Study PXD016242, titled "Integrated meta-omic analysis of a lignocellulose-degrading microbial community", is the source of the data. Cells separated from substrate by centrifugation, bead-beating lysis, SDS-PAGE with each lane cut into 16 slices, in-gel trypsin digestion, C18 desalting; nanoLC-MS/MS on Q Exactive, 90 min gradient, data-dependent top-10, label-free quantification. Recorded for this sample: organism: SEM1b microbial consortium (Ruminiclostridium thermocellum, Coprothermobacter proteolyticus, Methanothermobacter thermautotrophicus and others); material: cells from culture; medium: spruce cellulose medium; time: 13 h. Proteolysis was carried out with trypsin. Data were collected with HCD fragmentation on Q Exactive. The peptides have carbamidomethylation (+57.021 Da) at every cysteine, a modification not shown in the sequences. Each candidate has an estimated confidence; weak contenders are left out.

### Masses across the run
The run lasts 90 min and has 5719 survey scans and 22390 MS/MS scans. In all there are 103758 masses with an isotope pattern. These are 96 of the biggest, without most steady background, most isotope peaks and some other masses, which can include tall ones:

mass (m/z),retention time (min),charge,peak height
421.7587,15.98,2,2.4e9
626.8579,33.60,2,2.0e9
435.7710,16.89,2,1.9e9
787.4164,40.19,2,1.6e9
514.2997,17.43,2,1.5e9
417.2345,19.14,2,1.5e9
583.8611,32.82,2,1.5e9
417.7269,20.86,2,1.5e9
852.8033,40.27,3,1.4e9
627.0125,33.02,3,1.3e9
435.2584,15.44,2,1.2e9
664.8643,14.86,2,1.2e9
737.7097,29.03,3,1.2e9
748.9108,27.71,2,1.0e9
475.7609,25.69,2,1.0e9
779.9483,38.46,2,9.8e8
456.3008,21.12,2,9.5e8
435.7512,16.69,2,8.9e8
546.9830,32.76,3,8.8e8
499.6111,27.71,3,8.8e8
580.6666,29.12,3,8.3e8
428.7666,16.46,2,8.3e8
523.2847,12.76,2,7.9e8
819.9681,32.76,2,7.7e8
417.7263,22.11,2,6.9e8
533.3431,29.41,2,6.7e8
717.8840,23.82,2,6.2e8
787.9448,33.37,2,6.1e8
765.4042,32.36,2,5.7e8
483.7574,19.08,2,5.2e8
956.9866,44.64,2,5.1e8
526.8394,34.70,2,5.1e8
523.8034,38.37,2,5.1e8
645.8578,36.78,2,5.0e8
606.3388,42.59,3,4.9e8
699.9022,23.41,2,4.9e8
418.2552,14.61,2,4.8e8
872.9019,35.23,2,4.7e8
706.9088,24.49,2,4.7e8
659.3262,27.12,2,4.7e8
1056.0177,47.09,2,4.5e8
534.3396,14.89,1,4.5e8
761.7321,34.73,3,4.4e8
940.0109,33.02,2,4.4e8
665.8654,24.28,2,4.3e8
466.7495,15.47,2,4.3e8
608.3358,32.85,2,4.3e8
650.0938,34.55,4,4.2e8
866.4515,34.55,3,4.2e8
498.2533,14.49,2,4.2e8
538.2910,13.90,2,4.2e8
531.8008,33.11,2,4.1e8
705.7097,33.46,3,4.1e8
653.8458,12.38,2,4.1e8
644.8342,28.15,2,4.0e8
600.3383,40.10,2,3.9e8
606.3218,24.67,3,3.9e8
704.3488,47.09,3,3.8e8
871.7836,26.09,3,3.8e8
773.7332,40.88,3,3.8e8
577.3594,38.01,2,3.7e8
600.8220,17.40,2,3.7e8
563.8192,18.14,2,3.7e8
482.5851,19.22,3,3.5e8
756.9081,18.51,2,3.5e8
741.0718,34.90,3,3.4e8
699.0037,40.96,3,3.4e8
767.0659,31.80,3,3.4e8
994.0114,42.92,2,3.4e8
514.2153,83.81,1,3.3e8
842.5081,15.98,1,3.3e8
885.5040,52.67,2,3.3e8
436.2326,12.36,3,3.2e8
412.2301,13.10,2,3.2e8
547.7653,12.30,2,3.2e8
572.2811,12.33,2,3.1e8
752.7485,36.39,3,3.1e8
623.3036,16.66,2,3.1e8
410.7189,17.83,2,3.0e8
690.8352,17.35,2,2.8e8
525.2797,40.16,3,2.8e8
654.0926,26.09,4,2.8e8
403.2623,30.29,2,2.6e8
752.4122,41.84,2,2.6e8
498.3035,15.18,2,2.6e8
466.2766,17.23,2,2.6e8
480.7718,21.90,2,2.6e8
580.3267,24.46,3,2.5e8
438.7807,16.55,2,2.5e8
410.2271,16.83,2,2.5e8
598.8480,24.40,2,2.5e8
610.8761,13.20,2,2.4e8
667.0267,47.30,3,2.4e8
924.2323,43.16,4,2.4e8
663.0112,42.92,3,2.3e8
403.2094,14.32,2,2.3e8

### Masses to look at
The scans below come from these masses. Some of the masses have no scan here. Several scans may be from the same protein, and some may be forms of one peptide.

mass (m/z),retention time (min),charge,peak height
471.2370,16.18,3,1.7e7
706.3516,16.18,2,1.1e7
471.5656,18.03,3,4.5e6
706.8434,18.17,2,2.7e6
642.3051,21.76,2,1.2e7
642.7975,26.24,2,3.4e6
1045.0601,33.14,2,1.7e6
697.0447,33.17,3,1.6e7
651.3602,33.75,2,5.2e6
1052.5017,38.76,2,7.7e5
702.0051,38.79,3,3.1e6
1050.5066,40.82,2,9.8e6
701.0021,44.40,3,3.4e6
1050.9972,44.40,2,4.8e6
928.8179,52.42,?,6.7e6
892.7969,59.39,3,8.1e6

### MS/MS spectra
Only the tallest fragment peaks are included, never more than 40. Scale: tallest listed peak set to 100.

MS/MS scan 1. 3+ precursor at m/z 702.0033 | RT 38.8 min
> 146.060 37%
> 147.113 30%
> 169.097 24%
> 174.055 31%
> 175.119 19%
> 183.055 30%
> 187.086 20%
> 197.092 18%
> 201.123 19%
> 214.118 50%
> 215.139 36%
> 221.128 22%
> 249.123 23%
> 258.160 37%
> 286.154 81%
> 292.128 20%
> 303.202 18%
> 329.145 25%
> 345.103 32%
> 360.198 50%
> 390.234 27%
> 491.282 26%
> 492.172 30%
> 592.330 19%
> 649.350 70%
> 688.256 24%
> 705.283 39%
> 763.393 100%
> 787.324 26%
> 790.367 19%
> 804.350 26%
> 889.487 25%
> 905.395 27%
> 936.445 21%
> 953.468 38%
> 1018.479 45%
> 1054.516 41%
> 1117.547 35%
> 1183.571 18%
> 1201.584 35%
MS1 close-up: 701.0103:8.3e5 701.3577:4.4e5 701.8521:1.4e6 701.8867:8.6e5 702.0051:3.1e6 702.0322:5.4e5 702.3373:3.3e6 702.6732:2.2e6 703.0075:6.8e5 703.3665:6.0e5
Assignment: VNFDNDVVFTW(+3.99)NGTTSGVK 90%
Peak identities: {"147.113": "y1", "303.202": "y3", "390.234": "y4", "491.282": "y5", "592.330": "y6", "649.350": "y7", "763.393": "y8", "953.468": "y9", "1054.516": "y10", "1201.584": "y11", "214.118": "b2", "705.283": "b6", "804.350": "b7", "936.445": "y9-NH3", "1183.571": "y11-H2O", "197.092": "b2-NH3", "688.256": "b6-NH3", "787.324": "b7-NH3", "221.128": "int. FT-CO", "249.123": "int. FT", "292.128": "int. TW(+3.99)", "329.145": "int. NDV", "345.103": "int. DND", "492.172": "int. FDND"}

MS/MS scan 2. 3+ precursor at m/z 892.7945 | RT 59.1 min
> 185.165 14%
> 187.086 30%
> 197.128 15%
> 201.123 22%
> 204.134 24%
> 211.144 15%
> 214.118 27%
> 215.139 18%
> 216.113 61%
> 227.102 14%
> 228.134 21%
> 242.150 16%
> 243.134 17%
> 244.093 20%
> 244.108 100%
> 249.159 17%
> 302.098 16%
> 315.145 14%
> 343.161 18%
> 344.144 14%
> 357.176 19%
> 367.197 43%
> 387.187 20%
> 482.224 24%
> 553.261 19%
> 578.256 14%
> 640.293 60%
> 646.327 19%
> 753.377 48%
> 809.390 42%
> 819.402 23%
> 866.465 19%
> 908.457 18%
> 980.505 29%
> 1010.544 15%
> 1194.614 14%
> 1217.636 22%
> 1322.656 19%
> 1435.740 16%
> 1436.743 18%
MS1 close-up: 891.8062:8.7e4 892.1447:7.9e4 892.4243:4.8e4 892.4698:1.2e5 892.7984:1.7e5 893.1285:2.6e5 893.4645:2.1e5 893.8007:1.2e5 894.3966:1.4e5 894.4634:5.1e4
Assignment: GWANDIVNELKLENVNIISADYGK at M+1 70% / GWANDIVN(+0.98)ELKLENVNIISADYGK 15%
Peak identities for the first candidate: {"204.134": "y2", "367.197": "y3", "482.224": "y4", "553.261": "y5", "640.293": "y6", "753.377": "y7", "866.465": "y8", "980.505": "y9", "1322.656": "y12", "1435.740": "y13", "244.108": "b2", "315.145": "b3", "216.113": "a2", "201.123": "int. IS", "214.118": "int. VN", "215.139": "int. EL-CO", "228.134": "int. NI", "243.134": "int. EL", "244.093": "int. NE", "343.161": "int. NDI", "357.176": "int. NEL", "387.187": "int. ISAD", "1436.743": "y13+i"}

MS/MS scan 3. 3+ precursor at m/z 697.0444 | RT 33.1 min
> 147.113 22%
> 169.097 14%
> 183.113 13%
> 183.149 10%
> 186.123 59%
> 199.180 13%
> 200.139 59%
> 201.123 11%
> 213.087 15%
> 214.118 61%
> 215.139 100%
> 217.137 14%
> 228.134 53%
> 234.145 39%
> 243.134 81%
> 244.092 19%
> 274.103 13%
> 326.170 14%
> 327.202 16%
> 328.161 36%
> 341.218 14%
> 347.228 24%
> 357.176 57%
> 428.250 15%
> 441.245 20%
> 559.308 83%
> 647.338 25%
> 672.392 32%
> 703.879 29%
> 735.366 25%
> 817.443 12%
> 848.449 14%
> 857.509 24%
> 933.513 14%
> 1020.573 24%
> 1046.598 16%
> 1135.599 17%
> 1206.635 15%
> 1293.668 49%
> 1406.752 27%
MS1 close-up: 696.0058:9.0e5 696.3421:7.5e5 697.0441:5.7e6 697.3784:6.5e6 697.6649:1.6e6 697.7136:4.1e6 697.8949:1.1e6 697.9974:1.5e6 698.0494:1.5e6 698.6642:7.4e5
Assignment: LENVNIISADYGKLPDISK 99%
Peak identities: {"147.113": "y1", "234.145": "y2", "347.228": "y3", "559.308": "y5", "672.392": "y6", "857.509": "y8", "1020.573": "y9", "1135.599": "y10", "1206.635": "y11", "1293.668": "y12", "647.338": "y12(2+)", "1406.752": "y13", "703.879": "y13(2+)", "817.443": "y15(2+)", "243.134": "b2", "357.176": "b3", "215.139": "a2", "183.113": "int. IS-H2O", "186.123": "int. GK", "200.139": "int. NI-CO", "201.123": "int. IS", "213.087": "int. PD", "214.118": "int. NV", "228.134": "int. NI", "244.092": "int. EN", "274.103": "int. SAD", "326.170": "int. LPD", "327.202": "int. VNI", "328.161": "int. NVN", "341.218": "int. NII", "428.250": "int. NIIS", "441.245": "int. NVNI"}

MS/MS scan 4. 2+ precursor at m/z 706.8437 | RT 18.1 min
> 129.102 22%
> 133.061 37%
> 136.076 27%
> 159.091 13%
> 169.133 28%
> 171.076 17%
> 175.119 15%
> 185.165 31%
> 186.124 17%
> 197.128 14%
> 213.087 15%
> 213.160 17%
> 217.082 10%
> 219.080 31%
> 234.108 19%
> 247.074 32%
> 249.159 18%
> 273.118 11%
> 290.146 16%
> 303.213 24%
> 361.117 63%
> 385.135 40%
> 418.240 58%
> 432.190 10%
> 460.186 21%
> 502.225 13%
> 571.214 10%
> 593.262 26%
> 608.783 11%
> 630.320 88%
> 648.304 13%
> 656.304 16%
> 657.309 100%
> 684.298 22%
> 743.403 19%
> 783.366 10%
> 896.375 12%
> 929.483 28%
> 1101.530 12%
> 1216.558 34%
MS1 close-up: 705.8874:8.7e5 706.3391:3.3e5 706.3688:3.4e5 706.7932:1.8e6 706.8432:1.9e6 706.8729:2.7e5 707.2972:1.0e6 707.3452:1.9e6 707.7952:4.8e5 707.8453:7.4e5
Assignment: VPN(+0.98)GDWIPDDRK 99%
Peak identities: {"303.213": "y2", "418.240": "y3", "630.320": "y5", "743.403": "y6", "929.483": "y7", "1101.530": "y9", "1216.558": "y10", "608.783": "y10(2+)", "657.309": "y11(2+)", "197.128": "b2", "783.366": "b7", "129.102": "y1-H2O", "648.304": "y11-H2O(2+)", "169.133": "a2", "213.087": "int. PN(+0.98)", "385.135": "int. PN(+0.98)GD", "571.214": "int. PN(+0.98)GDW", "684.298": "int. PN(+0.98)GDWI", "159.091": "immonium W"}

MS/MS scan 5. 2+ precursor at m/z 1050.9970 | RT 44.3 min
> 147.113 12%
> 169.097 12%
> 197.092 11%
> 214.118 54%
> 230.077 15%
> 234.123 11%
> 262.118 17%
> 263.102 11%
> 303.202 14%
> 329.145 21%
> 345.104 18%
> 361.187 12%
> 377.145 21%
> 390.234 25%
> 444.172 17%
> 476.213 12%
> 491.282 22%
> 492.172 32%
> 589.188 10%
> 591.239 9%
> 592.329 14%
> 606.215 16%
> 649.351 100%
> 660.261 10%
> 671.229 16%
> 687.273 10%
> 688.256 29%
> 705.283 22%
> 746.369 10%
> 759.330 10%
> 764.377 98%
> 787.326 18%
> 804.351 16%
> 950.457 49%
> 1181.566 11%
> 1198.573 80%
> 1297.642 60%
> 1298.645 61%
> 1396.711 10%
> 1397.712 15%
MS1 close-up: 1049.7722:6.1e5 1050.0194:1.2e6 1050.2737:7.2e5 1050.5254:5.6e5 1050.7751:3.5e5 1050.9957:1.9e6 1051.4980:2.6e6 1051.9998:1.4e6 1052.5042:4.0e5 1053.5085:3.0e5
Compared with scan 1, this peptide measures about 3.01 Da lighter. Recurring here: that scan's b6, b7, y1, y3, y4, y5, y6 and y7. Shifted by that mass: scan 1's y9 to 950.457, y11 to 1198.573.
Assignment: VNFDNDVVFTWN(+0.98)GTTSGVK 98%
Peak identities: {"147.113": "y1", "303.202": "y3", "390.234": "y4", "491.282": "y5", "592.329": "y6", "649.351": "y7", "764.377": "y8", "950.457": "y9", "1198.573": "y11", "1297.642": "y12", "1396.711": "y13", "214.118": "b2", "361.187": "b3", "476.213": "b4", "705.283": "b6", "804.351": "b7", "746.369": "y8-H2O", "197.092": "b2-NH3", "687.273": "b6-H2O", "688.256": "b6-NH3", "787.326": "b7-NH3", "230.077": "int. DN", "234.123": "int. NF-CO", "262.118": "int. NF", "263.102": "int. FD", "329.145": "int. NDV", "345.104": "int. DND", "377.145": "int. NFD", "444.172": "int. DNDV", "492.172": "int. FDND", "1298.645": "y12+i", "1397.712": "y13+i"}

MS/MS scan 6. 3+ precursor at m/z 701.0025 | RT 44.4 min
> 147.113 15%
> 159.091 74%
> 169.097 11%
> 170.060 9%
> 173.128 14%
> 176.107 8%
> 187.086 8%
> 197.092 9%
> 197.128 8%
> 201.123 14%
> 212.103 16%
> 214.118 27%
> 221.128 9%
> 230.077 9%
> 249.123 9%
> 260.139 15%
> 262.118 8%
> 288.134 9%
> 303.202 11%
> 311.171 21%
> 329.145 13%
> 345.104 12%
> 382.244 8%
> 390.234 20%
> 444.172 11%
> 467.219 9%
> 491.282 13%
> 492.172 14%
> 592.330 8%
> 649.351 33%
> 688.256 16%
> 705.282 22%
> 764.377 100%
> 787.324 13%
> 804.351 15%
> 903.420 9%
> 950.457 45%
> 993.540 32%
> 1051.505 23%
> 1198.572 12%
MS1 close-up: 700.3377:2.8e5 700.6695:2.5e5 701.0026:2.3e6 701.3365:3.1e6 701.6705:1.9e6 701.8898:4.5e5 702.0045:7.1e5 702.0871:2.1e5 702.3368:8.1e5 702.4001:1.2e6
The same neutral mass as scan 5, at another charge and at about the same time. Shared peaks include that scan's y3, y4, y5, y6, y7, y8, y9 and y11.
Assignment: VNFDNDVVFTWN(+0.98)GTTSGVK 99%
Peak identities: {"147.113": "y1", "303.202": "y3", "390.234": "y4", "491.282": "y5", "592.330": "y6", "649.351": "y7", "764.377": "y8", "950.457": "y9", "1051.505": "y10", "1198.572": "y11", "214.118": "b2", "705.282": "b6", "804.351": "b7", "903.420": "b8", "467.219": "y9-NH3(2+)", "197.092": "b2-NH3", "688.256": "b6-NH3", "787.324": "b7-NH3", "221.128": "int. FT-CO", "230.077": "int. DN", "249.123": "int. FT", "260.139": "int. TW-CO", "262.118": "int. NF", "288.134": "int. TW", "329.145": "int. NDV", "345.104": "int. DND", "444.172": "int. DNDV", "492.172": "int. FDND", "159.091": "immonium W"}

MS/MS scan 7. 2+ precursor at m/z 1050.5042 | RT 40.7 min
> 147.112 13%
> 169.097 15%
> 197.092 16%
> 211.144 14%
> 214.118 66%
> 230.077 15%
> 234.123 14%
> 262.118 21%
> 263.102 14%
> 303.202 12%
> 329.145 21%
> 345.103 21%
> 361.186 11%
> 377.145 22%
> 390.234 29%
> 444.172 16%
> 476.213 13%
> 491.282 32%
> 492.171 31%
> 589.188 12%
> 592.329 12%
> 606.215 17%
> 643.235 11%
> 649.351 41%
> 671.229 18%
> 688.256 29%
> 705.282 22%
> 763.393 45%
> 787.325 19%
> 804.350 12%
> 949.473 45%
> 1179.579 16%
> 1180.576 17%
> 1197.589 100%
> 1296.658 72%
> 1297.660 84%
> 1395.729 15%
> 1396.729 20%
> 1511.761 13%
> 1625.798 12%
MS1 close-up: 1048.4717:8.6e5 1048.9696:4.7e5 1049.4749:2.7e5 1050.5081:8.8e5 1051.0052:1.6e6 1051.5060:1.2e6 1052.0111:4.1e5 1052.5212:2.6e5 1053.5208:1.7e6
Compared with scan 5, the neutral mass is about 0.99 Da lighter. The peaks in common include scan 5's b6, b7, y1, y3, y4, y5, y6 and y7. Moved by the same mass: scan 5's y8 to 763.393, y9 to 949.473, y11 to 1197.589, y12 to 1296.658, y13 to 1395.729.
Assignment: VNFDNDVVFTWNGTTSGVK 99%
Peak identities: {"147.112": "y1", "303.202": "y3", "390.234": "y4", "491.282": "y5", "592.329": "y6", "649.351": "y7", "763.393": "y8", "949.473": "y9", "1197.589": "y11", "1296.658": "y12", "1395.729": "y13", "214.118": "b2", "361.186": "b3", "476.213": "b4", "705.282": "b6", "804.350": "b7", "1179.579": "y11-H2O", "197.092": "b2-NH3", "688.256": "b6-NH3", "787.325": "b7-NH3", "230.077": "int. DN", "234.123": "int. NF-CO", "262.118": "int. NF", "263.102": "int. FD", "329.145": "int. NDV", "345.103": "int. DND", "377.145": "int. NFD", "444.172": "int. DNDV", "492.171": "int. FDND", "1180.576": "y11-H2O+i", "1297.660": "y12+i", "1396.729": "y13+i"}

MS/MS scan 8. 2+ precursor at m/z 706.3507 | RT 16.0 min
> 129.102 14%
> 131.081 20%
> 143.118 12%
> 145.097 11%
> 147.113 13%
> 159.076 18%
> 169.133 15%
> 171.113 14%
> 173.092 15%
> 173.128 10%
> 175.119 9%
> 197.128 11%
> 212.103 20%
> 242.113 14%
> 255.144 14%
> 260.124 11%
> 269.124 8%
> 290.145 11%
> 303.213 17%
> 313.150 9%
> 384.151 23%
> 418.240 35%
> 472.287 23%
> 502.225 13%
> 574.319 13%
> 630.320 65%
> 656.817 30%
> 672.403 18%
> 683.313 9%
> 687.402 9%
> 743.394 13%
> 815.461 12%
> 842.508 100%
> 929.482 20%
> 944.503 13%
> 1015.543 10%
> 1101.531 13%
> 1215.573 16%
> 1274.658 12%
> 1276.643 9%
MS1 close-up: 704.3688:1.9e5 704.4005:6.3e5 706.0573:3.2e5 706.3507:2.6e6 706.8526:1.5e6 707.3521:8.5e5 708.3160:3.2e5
Against scan 4, the neutral mass is about 0.99 Da lighter. Recurring here: scan 4's b2, y2, y3, y5, y7 and y9. Shifted by that mass, divided by the ion's charge: scan 4's y10 to 1215.573, y11(2+) to 656.817.
Assignment: VPNGDWIPDDRK 99%
Peak identities: {"147.113": "y1", "303.213": "y2", "418.240": "y3", "630.320": "y5", "929.482": "y7", "1101.531": "y9", "1215.573": "y10", "656.817": "y11(2+)", "197.128": "b2", "129.102": "y1-H2O", "169.133": "a2", "269.124": "int. PNG", "384.151": "int. PNGD", "683.313": "int. PNGDWI"}

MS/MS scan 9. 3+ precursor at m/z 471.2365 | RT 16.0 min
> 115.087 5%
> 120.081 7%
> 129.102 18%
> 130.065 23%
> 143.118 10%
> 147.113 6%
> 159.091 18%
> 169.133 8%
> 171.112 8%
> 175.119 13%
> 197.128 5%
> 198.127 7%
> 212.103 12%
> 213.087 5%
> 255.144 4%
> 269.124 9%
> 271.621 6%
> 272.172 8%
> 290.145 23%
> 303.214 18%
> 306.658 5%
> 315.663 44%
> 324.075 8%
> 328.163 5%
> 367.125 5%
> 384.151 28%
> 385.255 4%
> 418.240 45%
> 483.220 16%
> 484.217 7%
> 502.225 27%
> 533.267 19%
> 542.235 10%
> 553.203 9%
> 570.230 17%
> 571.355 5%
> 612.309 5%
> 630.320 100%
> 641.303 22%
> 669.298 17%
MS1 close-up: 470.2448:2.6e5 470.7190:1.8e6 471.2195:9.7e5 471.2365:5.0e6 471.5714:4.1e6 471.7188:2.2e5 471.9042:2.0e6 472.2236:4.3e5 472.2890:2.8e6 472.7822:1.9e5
The same neutral mass as scan 8, at another charge and at about the same time. Shared peaks include that scan's b2, y1, y2, y3 and y5.
Assignment: VPNGDWIPDDRK 99%
Peak identities: {"147.113": "y1", "303.214": "y2", "418.240": "y3", "533.267": "y4", "630.320": "y5", "315.663": "y5(2+)", "197.128": "b2", "483.220": "b5", "669.298": "b6", "129.102": "y1-H2O", "612.309": "y5-H2O", "306.658": "y5-H2O(2+)", "169.133": "a2", "641.303": "a6", "212.103": "int. PN", "213.087": "int. PD", "269.124": "int. PNG", "384.151": "int. PNGD", "484.217": "int. PDDR", "570.230": "int. PNGDW", "159.091": "immonium W"}

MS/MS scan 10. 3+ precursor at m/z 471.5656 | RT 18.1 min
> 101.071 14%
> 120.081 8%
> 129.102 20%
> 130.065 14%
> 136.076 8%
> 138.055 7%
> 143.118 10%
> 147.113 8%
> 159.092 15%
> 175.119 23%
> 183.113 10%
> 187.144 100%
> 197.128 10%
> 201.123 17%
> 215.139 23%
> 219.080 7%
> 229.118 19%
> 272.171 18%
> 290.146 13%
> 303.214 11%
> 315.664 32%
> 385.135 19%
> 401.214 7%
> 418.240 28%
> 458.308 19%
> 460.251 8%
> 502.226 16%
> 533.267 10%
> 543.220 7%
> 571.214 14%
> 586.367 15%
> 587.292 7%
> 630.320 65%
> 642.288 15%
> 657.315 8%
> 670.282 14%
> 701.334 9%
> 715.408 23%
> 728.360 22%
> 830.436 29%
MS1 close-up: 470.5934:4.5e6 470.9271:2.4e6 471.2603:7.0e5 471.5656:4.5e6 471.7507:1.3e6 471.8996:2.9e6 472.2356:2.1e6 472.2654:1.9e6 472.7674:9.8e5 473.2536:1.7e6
Same neutral mass as scan 4, in a different charge state and at about the same time. Recurring here: that scan's b2, y2, y3, y5 and y11(2+).
Assignment: VPN(+0.98)GDWIPDDRK 90%
Peak identities: {"147.113": "y1", "303.214": "y2", "418.240": "y3", "533.267": "y4", "630.320": "y5", "315.664": "y5(2+)", "657.315": "y11(2+)", "197.128": "b2", "670.282": "b6", "129.102": "y1-H2O", "401.214": "y3-NH3", "642.288": "a6", "385.135": "int. PN(+0.98)GD", "571.214": "int. PN(+0.98)GDW", "159.092": "immonium W"}

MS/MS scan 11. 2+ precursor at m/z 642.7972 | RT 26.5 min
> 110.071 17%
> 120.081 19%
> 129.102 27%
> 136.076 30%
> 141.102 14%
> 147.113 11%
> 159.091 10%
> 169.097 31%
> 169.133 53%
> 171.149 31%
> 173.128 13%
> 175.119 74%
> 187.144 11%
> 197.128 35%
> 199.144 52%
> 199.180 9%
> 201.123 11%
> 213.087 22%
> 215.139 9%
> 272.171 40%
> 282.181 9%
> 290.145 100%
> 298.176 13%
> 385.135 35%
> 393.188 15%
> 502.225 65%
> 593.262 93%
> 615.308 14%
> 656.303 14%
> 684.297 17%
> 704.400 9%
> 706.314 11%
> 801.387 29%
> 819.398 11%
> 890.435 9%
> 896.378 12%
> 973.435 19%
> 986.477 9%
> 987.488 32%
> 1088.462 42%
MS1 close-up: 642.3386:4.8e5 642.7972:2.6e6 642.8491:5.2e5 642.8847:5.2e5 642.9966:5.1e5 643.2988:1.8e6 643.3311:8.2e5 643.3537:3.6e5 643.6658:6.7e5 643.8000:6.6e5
Against scan 4, the neutral mass is about 128.09 Da lighter. Recurring here: scan 4's b2. Shifted by that mass: that scan's y2 to 175.119 (y1 here), y3 to 290.145 (y2 here), y5 to 502.225 (y4 here), y6 to 615.308 (y5 here), y7 to 801.387 (y6 here).
Assignment: VPN(+0.98)GDWIPDDR 99%
Peak identities: {"175.119": "y1", "290.145": "y2", "502.225": "y4", "615.308": "y5", "801.387": "y6", "973.435": "y8", "1088.462": "y9", "593.262": "y10(2+)", "197.128": "b2", "169.133": "a2", "213.087": "int. PN(+0.98)", "385.135": "int. PN(+0.98)GD", "684.297": "int. PN(+0.98)GDWI", "159.091": "immonium W"}

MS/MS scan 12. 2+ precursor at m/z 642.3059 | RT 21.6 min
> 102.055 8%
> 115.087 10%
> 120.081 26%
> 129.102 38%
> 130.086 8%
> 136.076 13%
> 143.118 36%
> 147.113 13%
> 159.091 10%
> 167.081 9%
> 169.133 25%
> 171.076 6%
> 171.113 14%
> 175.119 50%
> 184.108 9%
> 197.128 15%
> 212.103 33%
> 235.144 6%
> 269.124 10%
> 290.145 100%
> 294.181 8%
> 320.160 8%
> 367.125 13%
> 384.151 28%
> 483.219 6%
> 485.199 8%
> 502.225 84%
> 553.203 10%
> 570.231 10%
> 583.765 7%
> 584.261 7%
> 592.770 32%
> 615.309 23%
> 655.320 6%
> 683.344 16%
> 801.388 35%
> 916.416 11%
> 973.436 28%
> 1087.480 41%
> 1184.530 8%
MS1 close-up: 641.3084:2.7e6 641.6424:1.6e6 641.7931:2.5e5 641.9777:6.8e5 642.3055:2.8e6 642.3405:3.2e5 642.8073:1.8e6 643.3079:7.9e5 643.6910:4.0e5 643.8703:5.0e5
Compared with scan 11, this peptide measures about 0.98 Da lighter. Recurring here: scan 11's b2, y1, y2, y4, y5, y6 and y8. Moved by the same mass, divided by the ion's charge: that scan's y9 to 1087.480, y10(2+) to 592.770.
Assignment: VPNGDWIPDDR 99%
Peak identities: {"175.119": "y1", "290.145": "y2", "502.225": "y4", "615.309": "y5", "801.388": "y6", "916.416": "y7", "973.436": "y8", "1087.480": "y9", "1184.530": "y10", "592.770": "y10(2+)", "197.128": "b2", "483.219": "b5", "485.199": "y4-NH3", "583.765": "y10-H2O(2+)", "584.261": "y10-NH3(2+)", "169.133": "a2", "184.108": "int. PN-CO", "212.103": "int. PN", "269.124": "int. PNG", "384.151": "int. PNGD", "570.231": "int. PNGDW", "159.091": "immonium W"}

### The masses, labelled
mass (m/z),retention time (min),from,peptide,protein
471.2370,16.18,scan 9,VPNGDWIPDDRK,phosphoserine transaminase (A3DC54)
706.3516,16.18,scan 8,VPNGDWIPDDRK,phosphoserine transaminase (A3DC54)
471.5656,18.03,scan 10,VPN(+0.98)GDWIPDDRK,phosphoserine transaminase (A3DC54)
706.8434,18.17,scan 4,VPN(+0.98)GDWIPDDRK,phosphoserine transaminase (A3DC54)
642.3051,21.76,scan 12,VPNGDWIPDDR,phosphoserine transaminase (A3DC54)
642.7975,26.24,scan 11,VPN(+0.98)GDWIPDDR,phosphoserine transaminase (A3DC54)
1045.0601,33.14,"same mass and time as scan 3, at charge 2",LENVNIISADYGKLPDISK,phosphoserine transaminase (A3DC54)
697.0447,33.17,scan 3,LENVNIISADYGKLPDISK,phosphoserine transaminase (A3DC54)
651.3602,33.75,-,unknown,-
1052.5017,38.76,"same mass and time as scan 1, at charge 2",VNFDNDVVFTW(+3.99)NGTTSGVK,phosphoserine transaminase (A3DC54)
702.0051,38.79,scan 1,VNFDNDVVFTW(+3.99)NGTTSGVK,phosphoserine transaminase (A3DC54)
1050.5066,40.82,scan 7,VNFDNDVVFTWNGTTSGVK,phosphoserine transaminase (A3DC54)
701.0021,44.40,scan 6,VNFDNDVVFTWN(+0.98)GTTSGVK,phosphoserine transaminase (A3DC54)
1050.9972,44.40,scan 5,VNFDNDVVFTWN(+0.98)GTTSGVK,phosphoserine transaminase (A3DC54)
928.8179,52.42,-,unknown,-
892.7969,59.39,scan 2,GWANDIVNELKLENVNIISADYGK at M+1 (modification uncertain),phosphoserine transaminase (A3DC54)

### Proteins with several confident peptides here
- Scans 1, 2, 3, 4, 5, 6, 7, 8, 9, 10, 11 and 12: 5 peptides of phosphoserine transaminase (Cthe_0295, A3DC54, Acetivibrio thermocellus). These scans cover residues 100-160 of its 372 residues.